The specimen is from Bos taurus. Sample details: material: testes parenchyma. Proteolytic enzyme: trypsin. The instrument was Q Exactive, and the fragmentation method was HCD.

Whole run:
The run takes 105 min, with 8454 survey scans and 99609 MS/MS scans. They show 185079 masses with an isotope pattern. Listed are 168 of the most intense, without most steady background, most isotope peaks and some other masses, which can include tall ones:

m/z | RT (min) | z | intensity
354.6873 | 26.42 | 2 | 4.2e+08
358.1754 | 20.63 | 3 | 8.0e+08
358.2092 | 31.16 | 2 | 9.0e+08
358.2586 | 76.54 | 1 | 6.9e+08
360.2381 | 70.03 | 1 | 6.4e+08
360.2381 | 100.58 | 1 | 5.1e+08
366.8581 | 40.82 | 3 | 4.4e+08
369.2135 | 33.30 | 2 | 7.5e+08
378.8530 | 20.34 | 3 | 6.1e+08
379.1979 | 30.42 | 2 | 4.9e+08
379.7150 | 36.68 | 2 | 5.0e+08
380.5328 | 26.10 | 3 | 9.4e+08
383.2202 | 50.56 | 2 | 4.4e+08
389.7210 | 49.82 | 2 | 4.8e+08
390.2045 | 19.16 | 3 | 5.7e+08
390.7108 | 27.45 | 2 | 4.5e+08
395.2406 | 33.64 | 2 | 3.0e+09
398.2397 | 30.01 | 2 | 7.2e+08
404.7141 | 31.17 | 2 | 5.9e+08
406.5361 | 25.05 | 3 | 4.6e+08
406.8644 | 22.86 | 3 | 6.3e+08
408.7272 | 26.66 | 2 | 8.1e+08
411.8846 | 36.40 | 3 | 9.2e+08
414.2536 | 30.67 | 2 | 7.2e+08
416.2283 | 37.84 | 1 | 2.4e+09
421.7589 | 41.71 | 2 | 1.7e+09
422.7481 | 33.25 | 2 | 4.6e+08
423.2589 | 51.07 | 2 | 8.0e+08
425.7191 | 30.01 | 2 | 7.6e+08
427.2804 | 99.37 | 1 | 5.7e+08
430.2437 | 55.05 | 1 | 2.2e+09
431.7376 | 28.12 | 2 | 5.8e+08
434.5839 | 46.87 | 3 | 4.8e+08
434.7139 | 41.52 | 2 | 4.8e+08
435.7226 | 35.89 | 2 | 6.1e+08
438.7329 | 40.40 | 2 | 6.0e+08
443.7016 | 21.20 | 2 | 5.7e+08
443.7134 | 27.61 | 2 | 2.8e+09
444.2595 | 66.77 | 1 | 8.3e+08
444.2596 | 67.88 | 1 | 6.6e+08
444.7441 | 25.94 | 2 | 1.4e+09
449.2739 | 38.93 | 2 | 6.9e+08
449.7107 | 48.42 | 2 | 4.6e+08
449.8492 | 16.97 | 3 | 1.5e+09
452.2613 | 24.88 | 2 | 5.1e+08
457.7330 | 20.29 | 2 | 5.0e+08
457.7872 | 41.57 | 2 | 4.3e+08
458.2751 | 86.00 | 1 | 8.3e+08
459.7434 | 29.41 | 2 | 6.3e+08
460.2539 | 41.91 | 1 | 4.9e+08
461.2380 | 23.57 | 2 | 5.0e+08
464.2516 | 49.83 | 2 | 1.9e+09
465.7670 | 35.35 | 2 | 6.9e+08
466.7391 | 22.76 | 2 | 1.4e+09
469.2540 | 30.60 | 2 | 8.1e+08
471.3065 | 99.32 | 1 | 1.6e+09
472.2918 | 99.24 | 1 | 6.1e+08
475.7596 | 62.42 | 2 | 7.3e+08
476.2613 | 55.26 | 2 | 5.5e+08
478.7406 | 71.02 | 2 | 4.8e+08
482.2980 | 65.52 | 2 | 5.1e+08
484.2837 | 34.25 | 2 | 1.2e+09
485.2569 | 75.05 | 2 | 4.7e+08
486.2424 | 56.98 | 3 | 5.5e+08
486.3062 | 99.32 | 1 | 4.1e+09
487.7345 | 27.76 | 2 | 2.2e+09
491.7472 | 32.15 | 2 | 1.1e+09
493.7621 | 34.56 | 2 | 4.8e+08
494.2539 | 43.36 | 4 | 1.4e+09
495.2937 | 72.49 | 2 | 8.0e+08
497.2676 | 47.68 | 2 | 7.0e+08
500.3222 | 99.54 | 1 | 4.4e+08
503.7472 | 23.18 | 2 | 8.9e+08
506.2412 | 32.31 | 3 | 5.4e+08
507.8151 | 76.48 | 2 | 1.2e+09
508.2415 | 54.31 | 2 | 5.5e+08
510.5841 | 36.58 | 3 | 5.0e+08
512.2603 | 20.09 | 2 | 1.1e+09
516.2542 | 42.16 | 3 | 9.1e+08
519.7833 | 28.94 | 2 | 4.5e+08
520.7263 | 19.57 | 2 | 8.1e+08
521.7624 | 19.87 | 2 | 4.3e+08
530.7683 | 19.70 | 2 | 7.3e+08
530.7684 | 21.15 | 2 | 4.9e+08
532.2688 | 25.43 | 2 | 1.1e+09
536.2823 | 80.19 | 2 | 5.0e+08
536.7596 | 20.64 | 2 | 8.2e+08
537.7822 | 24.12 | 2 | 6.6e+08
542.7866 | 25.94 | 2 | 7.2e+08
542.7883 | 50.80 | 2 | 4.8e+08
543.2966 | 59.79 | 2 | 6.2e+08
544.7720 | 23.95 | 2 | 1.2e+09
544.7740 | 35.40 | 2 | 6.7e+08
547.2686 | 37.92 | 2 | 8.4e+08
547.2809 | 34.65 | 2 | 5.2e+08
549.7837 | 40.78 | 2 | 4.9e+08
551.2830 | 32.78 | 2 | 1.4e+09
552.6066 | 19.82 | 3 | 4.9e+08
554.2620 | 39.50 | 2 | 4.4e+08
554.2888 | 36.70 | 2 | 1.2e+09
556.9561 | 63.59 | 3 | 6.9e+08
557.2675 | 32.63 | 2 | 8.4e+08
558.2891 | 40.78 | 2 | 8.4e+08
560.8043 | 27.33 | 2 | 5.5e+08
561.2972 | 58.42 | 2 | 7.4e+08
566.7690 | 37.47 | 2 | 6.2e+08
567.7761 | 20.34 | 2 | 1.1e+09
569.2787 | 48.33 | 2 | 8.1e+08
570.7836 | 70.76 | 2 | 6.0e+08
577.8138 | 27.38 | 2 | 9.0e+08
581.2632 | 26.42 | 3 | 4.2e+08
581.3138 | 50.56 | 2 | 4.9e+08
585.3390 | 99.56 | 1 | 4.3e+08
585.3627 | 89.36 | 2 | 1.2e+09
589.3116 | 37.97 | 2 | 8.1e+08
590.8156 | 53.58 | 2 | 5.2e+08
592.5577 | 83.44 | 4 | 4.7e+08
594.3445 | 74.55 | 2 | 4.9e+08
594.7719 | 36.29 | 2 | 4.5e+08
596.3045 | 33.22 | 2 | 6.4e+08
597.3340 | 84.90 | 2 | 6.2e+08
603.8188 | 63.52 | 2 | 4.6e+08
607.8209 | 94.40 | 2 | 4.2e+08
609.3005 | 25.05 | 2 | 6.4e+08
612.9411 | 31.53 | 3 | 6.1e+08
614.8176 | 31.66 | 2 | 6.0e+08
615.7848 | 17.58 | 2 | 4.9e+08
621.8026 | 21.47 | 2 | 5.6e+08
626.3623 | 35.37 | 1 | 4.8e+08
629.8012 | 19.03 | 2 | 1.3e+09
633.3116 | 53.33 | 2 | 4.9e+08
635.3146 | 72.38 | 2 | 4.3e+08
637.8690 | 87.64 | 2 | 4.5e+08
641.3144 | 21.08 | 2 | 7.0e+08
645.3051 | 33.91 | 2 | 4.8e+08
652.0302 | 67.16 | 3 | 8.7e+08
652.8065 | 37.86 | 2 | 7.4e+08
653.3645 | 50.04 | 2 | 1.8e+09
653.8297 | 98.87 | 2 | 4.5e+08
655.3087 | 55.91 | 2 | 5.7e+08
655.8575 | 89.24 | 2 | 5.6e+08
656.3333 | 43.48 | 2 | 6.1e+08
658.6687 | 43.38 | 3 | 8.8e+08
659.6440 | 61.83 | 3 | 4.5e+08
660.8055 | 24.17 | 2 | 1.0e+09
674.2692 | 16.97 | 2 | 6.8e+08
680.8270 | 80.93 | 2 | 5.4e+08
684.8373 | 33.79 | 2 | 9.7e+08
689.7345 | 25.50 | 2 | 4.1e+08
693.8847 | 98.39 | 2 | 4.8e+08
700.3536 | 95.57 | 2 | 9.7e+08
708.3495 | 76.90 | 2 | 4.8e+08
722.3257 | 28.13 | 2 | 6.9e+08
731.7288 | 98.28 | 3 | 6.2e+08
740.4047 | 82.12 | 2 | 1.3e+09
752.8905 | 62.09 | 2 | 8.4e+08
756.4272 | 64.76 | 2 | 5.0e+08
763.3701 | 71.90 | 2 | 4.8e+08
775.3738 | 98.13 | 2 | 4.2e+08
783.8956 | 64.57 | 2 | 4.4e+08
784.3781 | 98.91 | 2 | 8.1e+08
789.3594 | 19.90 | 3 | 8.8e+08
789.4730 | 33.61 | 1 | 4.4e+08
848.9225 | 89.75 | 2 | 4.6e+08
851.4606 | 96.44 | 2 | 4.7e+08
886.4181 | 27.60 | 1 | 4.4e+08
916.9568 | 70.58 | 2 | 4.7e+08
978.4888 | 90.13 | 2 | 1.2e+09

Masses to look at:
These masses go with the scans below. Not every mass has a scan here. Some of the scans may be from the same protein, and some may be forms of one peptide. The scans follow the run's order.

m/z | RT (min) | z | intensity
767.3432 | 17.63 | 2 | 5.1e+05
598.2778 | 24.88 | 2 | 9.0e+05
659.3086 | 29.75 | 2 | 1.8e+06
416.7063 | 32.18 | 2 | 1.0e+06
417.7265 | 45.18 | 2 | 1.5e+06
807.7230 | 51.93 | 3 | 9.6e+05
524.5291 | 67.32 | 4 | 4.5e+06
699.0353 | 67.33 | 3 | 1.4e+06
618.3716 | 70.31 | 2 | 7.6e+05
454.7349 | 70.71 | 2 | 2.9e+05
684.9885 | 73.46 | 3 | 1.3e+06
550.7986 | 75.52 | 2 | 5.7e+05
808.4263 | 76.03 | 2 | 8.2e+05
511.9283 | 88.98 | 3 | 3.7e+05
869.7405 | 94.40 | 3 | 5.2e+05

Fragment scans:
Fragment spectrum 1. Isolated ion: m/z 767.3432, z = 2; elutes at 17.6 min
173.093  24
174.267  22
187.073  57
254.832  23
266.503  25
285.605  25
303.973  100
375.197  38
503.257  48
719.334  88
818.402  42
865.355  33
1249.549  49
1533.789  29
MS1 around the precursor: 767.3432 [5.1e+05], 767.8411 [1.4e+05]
Peaks accounted for: 187.073 b2, 375.197 y3, 503.257 y5, 719.334 y7, 818.402 y8
Best candidate: GEVSNNDVSEGANNK 90%
From: CASP8-associated protein 2 (CASP8AP2, A0A3Q1M7C3)

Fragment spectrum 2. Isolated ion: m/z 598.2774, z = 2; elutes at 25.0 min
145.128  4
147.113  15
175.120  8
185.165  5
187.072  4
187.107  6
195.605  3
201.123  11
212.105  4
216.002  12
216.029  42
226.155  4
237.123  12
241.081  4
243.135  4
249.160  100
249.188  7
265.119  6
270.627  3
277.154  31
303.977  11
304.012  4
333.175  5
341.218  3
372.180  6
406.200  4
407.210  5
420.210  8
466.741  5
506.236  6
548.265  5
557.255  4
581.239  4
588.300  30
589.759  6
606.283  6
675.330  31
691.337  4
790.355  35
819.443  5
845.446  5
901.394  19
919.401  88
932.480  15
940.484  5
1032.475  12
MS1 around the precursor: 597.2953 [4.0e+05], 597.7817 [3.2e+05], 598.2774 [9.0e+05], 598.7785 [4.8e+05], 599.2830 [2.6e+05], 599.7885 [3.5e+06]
Peaks accounted for: 147.113 y1, 187.072 internal GE, 237.123 y5-H2O²⁺, 243.135 internal LE, 249.160 a2, 277.154 b2, 333.175 y3, 406.200 b3, 420.210 y4, 588.300 y6, 589.759 prec-NH3²⁺, 675.330 y7, 790.355 y8, 901.394 y9-H2O, 919.401 y9, 1032.475 y10
Best candidate: YLEDSPASGEK 99%
From: Lanosterol 14-alpha demethylase (CYP51A1, Q4PJW3)

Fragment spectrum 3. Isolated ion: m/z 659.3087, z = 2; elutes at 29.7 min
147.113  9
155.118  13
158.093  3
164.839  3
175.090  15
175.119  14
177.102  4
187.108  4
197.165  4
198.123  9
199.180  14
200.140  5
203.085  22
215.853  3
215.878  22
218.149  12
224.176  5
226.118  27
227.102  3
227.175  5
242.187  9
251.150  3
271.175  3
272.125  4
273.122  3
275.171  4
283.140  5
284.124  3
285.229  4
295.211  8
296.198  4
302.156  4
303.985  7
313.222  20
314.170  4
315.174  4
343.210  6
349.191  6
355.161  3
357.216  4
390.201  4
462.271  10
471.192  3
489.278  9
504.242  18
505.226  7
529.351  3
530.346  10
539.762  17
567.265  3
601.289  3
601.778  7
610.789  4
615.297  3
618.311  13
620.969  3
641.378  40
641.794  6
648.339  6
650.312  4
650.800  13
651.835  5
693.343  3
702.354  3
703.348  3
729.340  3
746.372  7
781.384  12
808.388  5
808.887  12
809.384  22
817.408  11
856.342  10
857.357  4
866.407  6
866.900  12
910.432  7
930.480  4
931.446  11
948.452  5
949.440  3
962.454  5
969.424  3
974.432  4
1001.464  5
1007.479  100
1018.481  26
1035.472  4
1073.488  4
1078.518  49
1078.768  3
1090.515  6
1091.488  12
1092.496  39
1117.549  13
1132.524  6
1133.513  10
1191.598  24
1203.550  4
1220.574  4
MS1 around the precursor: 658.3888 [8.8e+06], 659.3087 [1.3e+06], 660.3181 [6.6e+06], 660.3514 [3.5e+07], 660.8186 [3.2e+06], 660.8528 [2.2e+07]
Peaks accounted for: 147.113 y1, 198.123 a2, 200.140 y2-H2O, 218.149 y2, 226.118 b2, 283.140 b3, 349.191 y3, 462.271 y4, 601.778 y12-H2O²⁺, 610.789 y12²⁺, 648.339 y6, 650.312 prec-H2O²⁺, 650.800 prec-NH3²⁺, 856.342 b9, 948.452 y9, 969.424 b10, 1035.472 y10, 1092.496 y11
Best candidate: PQGSGNEADLMAK 99%
From: Spermatogenesis associated serine rich 2 like (SPATS2L, A0A3Q1NMR2)

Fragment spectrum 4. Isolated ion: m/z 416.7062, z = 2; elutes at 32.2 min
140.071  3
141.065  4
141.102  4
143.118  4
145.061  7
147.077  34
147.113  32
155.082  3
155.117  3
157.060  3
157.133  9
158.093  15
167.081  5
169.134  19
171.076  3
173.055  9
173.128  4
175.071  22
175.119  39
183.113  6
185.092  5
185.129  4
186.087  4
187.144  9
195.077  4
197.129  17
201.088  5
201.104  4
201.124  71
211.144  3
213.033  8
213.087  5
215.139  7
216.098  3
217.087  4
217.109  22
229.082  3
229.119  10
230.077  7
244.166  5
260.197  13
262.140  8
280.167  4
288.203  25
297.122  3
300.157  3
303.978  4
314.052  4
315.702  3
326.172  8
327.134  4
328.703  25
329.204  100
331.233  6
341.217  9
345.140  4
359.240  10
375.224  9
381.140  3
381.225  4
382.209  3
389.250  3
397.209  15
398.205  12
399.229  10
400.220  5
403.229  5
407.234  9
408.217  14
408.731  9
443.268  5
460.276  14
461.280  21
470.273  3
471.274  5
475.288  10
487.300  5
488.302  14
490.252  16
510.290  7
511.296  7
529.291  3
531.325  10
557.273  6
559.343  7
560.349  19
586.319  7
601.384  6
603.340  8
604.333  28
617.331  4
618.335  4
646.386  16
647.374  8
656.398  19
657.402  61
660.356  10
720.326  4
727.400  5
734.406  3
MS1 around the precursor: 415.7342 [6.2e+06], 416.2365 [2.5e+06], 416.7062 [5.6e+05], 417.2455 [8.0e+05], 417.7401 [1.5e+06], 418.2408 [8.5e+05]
Peaks accounted for: 145.061 a2, 147.113 y1, 173.055 b2, 230.077 b3, 262.140 y2, 375.224 y3, 490.252 y4, 603.340 y5, 660.356 y6
Best candidate: DGGLDLDK 90%
From: Rho guanine nucleotide exchange factor 17 (ARHGEF17, E1BP14)
Probably mixed in: SSPVEALK (2+, m/z 415.73): 175.071 b2, 260.197 y2, 331.233 y3, 460.276 y4, 559.343 y5, 656.398 y6

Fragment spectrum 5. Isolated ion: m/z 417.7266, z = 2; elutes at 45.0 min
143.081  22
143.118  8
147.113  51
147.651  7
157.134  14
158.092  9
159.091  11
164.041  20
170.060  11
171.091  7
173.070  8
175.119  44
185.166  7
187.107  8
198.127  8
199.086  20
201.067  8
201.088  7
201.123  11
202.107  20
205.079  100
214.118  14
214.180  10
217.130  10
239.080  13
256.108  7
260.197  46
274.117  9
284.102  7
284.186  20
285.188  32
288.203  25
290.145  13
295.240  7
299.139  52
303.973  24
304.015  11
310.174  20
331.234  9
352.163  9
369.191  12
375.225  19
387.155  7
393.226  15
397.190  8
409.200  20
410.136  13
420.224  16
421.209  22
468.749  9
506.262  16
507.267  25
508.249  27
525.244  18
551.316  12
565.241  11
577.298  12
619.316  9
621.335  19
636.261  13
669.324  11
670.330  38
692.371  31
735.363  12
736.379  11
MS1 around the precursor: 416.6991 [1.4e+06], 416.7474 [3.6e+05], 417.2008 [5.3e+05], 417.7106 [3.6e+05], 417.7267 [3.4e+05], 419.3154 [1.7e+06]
Peaks accounted for: 143.081 b2, 158.092 y1-NH3, 175.119 y1, 214.118 b3, 393.226 y3, 508.249 y4, 621.335 y5, 692.371 y6
Best candidate: AAALDFAR 99%
From: SH2B adapter protein 1 (SH2B1, A0AAA9TNA0)

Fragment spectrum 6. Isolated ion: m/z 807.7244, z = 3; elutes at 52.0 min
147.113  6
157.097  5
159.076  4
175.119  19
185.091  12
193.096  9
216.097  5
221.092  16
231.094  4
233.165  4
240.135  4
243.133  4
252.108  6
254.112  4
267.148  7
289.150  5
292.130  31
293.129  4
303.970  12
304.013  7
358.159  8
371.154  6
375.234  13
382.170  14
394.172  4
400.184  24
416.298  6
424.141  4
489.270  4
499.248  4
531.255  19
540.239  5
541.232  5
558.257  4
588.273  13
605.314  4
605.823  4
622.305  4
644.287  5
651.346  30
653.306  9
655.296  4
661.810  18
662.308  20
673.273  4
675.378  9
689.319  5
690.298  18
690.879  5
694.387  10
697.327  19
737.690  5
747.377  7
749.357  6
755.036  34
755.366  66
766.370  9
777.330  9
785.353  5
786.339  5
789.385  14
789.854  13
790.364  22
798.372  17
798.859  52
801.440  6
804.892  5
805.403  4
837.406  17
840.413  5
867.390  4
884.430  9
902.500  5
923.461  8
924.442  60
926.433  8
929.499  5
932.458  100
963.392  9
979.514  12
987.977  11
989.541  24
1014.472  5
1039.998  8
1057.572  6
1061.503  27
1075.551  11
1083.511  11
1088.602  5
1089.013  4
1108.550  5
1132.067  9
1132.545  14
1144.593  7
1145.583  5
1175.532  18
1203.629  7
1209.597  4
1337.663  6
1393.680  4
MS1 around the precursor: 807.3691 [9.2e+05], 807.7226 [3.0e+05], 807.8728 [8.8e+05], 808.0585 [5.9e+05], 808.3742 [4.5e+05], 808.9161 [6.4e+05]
Peaks accounted for: 147.113 y1, 159.076 b2, 371.154 internal PSAN[Deamidated], 400.184 internal PSSQ, 416.298 y3, 540.239 b6-H2O, 541.232 b6-NH3, 558.257 b6, 605.314 y10²⁺, 655.296 b7, 694.387 y5, 747.377 y13²⁺, 804.892 y14²⁺, 840.413 y15²⁺, 923.461 y17-H2O²⁺, 932.458 y17²⁺, 979.514 y8, 987.977 y18-NH3²⁺, 1039.998 y19²⁺, 1083.511 y20²⁺, 1108.550 y9, 1132.067 y21²⁺, 1209.597 y10, 1337.663 y11
Best candidate: SAPSSQPSAN[Deamidated]GVQTEGLDYDRLK 98%
From: Protein enabled homolog (ENAH, F1N214)

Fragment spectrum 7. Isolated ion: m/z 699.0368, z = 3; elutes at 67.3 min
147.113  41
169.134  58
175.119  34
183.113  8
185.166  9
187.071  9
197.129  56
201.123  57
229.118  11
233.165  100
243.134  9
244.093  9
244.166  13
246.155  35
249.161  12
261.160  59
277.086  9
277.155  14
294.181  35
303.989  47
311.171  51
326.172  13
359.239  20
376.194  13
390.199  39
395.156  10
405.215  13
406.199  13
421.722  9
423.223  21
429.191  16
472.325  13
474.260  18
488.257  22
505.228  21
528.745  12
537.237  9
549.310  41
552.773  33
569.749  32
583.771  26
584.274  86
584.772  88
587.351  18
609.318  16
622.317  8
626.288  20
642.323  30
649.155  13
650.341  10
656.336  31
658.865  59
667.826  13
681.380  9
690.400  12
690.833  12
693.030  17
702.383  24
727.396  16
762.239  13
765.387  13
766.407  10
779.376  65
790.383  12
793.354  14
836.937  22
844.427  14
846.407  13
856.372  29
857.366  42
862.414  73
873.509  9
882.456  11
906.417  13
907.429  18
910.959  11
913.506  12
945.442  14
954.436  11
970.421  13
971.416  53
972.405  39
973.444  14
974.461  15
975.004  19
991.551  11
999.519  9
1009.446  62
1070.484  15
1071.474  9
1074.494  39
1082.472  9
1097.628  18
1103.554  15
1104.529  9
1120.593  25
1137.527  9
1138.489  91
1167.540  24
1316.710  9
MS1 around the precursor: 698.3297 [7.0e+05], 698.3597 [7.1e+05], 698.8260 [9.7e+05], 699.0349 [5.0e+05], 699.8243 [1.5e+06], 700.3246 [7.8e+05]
Peaks accounted for: 147.113 y1, 244.093 internal AGD, 326.172 internal PVE, 390.199 b7²⁺, 405.215 y3-H2O, 406.199 y3-NH3, 423.223 y3, 488.257 b9²⁺, 552.773 b10²⁺, 609.318 b11²⁺, 642.323 b6, 650.341 y11-NH3²⁺, 658.865 y11²⁺, 693.030 prec-H2O³⁺, 727.396 y12²⁺, 765.387 y6, 779.376 b7, 836.937 b15²⁺, 975.004 b17²⁺, 991.551 y8, 1103.554 y9-NH3, 1104.529 b10, 1120.593 y9, 1316.710 y11
Best candidate: RLEAGDHPVELLARDFEK 90%
From: SPARC (SPARC, P13213)

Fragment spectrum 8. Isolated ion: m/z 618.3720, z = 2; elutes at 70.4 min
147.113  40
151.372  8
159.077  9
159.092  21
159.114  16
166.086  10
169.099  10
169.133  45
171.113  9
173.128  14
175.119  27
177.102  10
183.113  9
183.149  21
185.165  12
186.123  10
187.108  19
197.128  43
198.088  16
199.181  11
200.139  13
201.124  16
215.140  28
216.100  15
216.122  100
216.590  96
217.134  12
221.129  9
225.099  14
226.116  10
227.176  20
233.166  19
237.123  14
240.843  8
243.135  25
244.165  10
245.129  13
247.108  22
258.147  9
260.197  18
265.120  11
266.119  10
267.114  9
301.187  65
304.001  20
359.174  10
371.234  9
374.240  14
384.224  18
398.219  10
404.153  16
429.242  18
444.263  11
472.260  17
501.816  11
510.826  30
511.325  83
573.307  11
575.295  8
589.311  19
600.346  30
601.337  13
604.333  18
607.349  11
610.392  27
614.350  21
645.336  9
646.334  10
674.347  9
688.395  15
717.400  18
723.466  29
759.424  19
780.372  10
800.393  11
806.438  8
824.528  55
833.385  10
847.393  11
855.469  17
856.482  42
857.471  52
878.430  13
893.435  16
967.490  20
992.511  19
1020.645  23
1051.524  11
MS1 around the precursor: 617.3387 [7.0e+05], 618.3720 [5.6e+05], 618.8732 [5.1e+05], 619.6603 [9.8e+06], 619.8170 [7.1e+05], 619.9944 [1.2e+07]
Peaks accounted for: 147.113 y1, 186.123 y2-H2O, 187.108 y2-NH3, 198.088 b3-H2O, 216.100 b3, 301.187 y3, 501.816 y10-H2O²⁺, 510.826 y10²⁺, 511.325 y5, 610.392 y6, 824.528 y8, 1020.645 y10
Best candidate: GSAPVTIVPLPGK 99%
From: Activating transcription factor 1 (ATF1, A0A3Q1LN51)

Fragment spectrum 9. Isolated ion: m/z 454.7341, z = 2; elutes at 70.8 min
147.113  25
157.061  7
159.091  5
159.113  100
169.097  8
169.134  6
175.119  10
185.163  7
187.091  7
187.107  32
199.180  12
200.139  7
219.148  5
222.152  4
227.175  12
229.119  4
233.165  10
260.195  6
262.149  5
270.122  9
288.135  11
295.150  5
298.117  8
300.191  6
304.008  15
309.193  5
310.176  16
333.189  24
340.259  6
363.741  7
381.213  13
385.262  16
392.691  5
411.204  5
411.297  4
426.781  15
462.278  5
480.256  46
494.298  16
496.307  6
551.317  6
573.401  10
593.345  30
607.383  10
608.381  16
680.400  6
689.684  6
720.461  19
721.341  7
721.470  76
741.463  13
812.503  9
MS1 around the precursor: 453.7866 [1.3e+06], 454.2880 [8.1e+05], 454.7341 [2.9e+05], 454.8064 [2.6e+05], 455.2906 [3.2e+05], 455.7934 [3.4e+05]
Peaks accounted for: 159.091 imm W, 175.119 y1, 262.149 y2, 288.135 a2, 298.117 b2-H2O, 333.189 y3, 381.213 y6-H2O²⁺, 411.204 b3-H2O, 480.256 y4, 593.345 y5
Best candidate: EWLFASR 99%
From: Vacuolar protein sorting-associated protein 18 homolog (VPS18, A6QR33)

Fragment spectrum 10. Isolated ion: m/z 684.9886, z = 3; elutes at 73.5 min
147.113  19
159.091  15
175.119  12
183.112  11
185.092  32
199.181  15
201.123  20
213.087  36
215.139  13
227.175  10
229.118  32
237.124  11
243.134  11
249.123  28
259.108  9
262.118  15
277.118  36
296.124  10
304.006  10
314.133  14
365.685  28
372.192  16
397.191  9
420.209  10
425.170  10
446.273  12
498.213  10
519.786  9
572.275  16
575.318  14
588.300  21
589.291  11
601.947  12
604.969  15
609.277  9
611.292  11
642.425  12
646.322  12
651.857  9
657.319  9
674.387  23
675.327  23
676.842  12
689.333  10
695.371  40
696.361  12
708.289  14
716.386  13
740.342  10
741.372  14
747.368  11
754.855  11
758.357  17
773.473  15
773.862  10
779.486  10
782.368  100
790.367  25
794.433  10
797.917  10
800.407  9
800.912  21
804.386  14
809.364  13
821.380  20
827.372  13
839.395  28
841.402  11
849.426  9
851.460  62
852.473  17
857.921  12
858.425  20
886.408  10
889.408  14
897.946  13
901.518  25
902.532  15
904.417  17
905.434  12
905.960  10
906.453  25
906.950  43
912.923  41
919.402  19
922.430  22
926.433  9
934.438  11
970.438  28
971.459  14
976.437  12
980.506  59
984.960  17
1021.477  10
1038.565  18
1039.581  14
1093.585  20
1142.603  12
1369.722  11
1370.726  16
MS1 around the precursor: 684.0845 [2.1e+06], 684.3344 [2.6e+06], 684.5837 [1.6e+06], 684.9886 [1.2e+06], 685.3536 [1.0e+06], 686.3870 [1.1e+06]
Relative to scan 2, this peptide measures about 857.40 Da heavier. Recurring here: that scan's y1, y4, y6, y7, y8 and y9.
Peaks accounted for: 147.113 y1, 201.123 a2, 229.118 b2, 237.124 y5-H2O²⁺, 420.209 y4, 588.300 y6, 657.319 y7-H2O, 675.327 y7, 773.862 y14-NH3²⁺, 782.368 y14²⁺, 790.367 y8, 839.395 y15²⁺, 889.408 b16²⁺, 904.417 y16-NH3²⁺, 912.923 y16²⁺, 919.402 y9, 970.438 y17²⁺, 1021.477 b8
Best candidate: LDFNPDRYLEDSPASGEK 99%
From: Lanosterol 14-alpha demethylase (CYP51A1, Q4PJW3)
Probably mixed in: DPSEAHALTPDTEPSFHQVVETVAR (4+, m/z 684.09): 175.119 y1, 213.087 b2, 446.273 y4, 575.318 y5, 674.387 y6, 821.380 b8, 922.430 b9, 1038.565 y9, 1369.722 y12

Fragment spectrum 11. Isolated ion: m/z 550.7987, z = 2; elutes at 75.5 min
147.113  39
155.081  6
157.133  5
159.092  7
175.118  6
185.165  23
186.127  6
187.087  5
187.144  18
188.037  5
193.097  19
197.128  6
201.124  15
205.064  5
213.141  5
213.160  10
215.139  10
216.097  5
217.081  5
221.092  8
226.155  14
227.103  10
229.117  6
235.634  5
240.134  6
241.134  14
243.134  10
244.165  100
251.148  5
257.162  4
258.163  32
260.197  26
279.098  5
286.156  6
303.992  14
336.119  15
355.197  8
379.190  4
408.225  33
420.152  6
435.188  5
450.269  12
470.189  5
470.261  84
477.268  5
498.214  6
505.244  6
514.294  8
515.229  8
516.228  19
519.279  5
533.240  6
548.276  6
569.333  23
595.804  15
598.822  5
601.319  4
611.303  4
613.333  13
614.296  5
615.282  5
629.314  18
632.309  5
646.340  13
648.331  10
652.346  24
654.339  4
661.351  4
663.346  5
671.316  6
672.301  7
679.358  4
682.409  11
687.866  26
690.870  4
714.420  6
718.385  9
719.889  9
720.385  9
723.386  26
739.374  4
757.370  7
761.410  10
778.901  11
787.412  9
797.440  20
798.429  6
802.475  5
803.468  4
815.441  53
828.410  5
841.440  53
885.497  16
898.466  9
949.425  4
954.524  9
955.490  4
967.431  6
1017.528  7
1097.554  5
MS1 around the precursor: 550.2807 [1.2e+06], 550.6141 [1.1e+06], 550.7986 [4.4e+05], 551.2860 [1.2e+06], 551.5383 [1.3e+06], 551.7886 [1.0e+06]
Peaks accounted for: 147.113 y1, 159.092 imm W, 258.163 a2, 286.156 b2, 408.225 y7²⁺, 548.276 y4, 718.385 y6, 797.440 y7-H2O, 815.441 y7
Best candidate: WVPGLSQWK 40%
From: tRNA (cytosine(34)-C(5))-methyltransferase (NSUN2, A0AAA9SZ98), if the peptide is right
Probably mixed in: GM[Oxidation]NTLVGYDLVPEPK (3+, m/z 550.28): 205.064 b2, 244.165 y2, 420.152 b4, 470.261 y4, 533.240 b5, 569.333 y5, 632.309 b6, 682.409 y6, 1017.528 y9

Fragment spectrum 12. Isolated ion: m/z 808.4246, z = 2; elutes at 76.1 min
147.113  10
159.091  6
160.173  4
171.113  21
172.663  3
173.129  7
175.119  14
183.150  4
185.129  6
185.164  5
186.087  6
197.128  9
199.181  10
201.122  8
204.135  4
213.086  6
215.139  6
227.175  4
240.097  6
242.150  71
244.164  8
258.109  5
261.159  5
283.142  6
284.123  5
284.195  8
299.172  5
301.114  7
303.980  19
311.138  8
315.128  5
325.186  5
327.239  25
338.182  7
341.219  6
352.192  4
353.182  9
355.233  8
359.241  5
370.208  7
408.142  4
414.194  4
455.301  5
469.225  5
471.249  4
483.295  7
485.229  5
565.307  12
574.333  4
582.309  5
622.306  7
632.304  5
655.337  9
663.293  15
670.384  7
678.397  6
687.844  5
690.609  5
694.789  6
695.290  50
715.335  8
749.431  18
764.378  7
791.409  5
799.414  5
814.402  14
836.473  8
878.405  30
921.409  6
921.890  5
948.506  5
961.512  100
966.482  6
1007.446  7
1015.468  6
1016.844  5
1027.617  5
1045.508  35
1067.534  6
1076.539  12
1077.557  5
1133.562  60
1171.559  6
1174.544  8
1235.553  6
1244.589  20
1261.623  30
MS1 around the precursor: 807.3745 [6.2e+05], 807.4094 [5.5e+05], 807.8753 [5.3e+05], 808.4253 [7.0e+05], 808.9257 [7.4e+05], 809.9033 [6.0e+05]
Peaks accounted for: 171.113 b2, 175.119 y1, 185.129 internal AL, 186.087 internal QG, 213.086 internal DP, 242.150 b3, 284.123 internal PDA, 299.172 internal LQG, 301.114 internal QGD, 327.239 a4, 338.182 y2, 341.219 internal LNL, 355.233 b4, 370.208 internal GALQ, 455.301 a5, 483.295 b5, 565.307 y4, 622.306 y11-H2O²⁺, 655.337 b7, 678.397 y5, 687.844 y12²⁺, 749.431 y6, 799.414 prec-H2O²⁺, 961.512 y8, 1076.539 y9, 1133.562 y10, 1244.589 y11-NH3, 1261.623 y11
Best candidate: LGALQGDPDALNLYR 99%
From: Vacuolar protein sorting-associated protein 18 homolog (VPS18, A6QR33)

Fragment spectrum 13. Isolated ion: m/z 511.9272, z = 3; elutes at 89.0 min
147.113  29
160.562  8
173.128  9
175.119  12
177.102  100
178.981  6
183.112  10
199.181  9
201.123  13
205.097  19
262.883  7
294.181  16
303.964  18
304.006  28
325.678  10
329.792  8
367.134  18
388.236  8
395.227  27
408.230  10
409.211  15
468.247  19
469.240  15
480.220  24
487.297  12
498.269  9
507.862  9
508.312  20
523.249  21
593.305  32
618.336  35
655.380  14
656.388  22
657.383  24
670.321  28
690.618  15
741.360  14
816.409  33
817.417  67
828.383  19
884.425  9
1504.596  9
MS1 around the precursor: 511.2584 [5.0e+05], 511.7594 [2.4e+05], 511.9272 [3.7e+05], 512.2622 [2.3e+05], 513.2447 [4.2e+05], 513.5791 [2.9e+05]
Peaks accounted for: 147.113 y1, 294.181 y2, 367.134 b4, 408.230 y3, 480.220 b5, 523.249 y4, 593.305 b6, 670.321 y5, 741.360 y6, 828.383 y7
Best candidate: GGHDIILSAFDNFK 99%
From: Formin like 1 (FMNL1, F1MGX4)

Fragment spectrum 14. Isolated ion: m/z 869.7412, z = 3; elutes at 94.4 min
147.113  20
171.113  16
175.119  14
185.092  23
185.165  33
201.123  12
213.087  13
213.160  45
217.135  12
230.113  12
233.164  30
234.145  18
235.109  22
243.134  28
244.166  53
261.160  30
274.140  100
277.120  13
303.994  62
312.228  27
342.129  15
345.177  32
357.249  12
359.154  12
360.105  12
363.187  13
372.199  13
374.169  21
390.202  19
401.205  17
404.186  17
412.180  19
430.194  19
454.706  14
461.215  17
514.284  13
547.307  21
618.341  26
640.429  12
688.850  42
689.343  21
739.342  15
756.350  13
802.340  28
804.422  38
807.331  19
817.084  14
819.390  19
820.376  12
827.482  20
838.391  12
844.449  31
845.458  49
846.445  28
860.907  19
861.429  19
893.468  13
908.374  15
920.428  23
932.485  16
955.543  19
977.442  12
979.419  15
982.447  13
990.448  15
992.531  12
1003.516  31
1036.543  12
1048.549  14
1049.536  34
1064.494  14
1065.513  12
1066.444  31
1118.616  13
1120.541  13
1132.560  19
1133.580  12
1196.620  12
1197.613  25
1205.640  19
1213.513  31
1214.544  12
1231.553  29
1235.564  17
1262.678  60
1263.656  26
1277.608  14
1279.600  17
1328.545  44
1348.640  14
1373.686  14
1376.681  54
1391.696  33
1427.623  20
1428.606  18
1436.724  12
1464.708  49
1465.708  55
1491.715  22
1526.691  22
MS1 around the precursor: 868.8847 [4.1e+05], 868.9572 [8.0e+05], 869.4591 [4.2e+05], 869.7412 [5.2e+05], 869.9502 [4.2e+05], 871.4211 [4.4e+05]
Peaks accounted for: 147.113 y1, 213.087 b2-NH3, 230.113 b2, 234.145 y2, 342.129 b3-NH3, 345.177 y3-H2O, 359.154 b3, 363.187 y3, 374.169 internal PFE, 401.205 internal ALES, 412.180 b4-H2O, 430.194 b4, 547.307 y5, 618.341 y6, 688.850 y12²⁺, 756.350 b8, 804.422 y7, 932.485 y8, 1003.516 y9, 1132.560 y10, 1213.513 b12-H2O, 1231.553 y23-NH3²⁺, 1376.681 y12, 1491.715 y13
Best candidate: QTEAPAGTC[Carbamidomethyl]TVDPFEAQWAALESK 99%
From: Protein numb homolog (NUMB, E1B8G1)
Probably mixed in: FSIEGSYQLEEVLPK (2+, m/z 869.95): 235.109 b2, 244.166 y2, 357.249 y3, 827.482 y7, 955.543 y8, 1205.640 y10, 1391.696 y12

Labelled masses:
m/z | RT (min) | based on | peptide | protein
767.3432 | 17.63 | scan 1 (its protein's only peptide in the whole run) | GEVSNNDVSEGANNK | CASP8AP2 (rests on one peptide)
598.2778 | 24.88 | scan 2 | YLEDSPASGEK | CYP51A1
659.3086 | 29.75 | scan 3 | PQGSGNEADLMAK | SPATS2L
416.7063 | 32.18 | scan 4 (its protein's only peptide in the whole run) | DGGLDLDK | ARHGEF17 (rests on one peptide)
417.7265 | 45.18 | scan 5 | AAALDFAR | SH2B1
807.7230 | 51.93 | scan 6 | SAPSSQPSAN[Deamidated]GVQTEGLDYDRLK | ENAH
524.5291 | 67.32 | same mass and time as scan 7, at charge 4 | RLEAGDHPVELLARDFEK | SPARC
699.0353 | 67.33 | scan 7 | RLEAGDHPVELLARDFEK | SPARC
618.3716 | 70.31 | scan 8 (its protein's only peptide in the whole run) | GSAPVTIVPLPGK | ATF1 (rests on one peptide)
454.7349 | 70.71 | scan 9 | EWLFASR | VPS18
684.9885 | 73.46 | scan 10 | LDFNPDRYLEDSPASGEK | CYP51A1
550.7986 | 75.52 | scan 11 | WVPGLSQWK (only a guess) | NSUN2, if the peptide is right
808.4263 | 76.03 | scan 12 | LGALQGDPDALNLYR | VPS18
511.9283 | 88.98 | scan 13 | GGHDIILSAFDNFK | FMNL1
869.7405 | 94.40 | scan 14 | QTEAPAGTC[Carbamidomethyl]TVDPFEAQWAALESK | NUMB

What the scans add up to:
- Scans 2 and 10: 2 peptides of Lanosterol 14-alpha demethylase (CYP51A1, Q4PJW3). These scans cover residues 418-435 of its 502 residues.
- Scans 9 and 12: 2 peptides of Vacuolar protein sorting-associated protein 18 homolog (VPS18, A6QR33). These scans cover residues 503-517 and 534-540 of its 973 residues.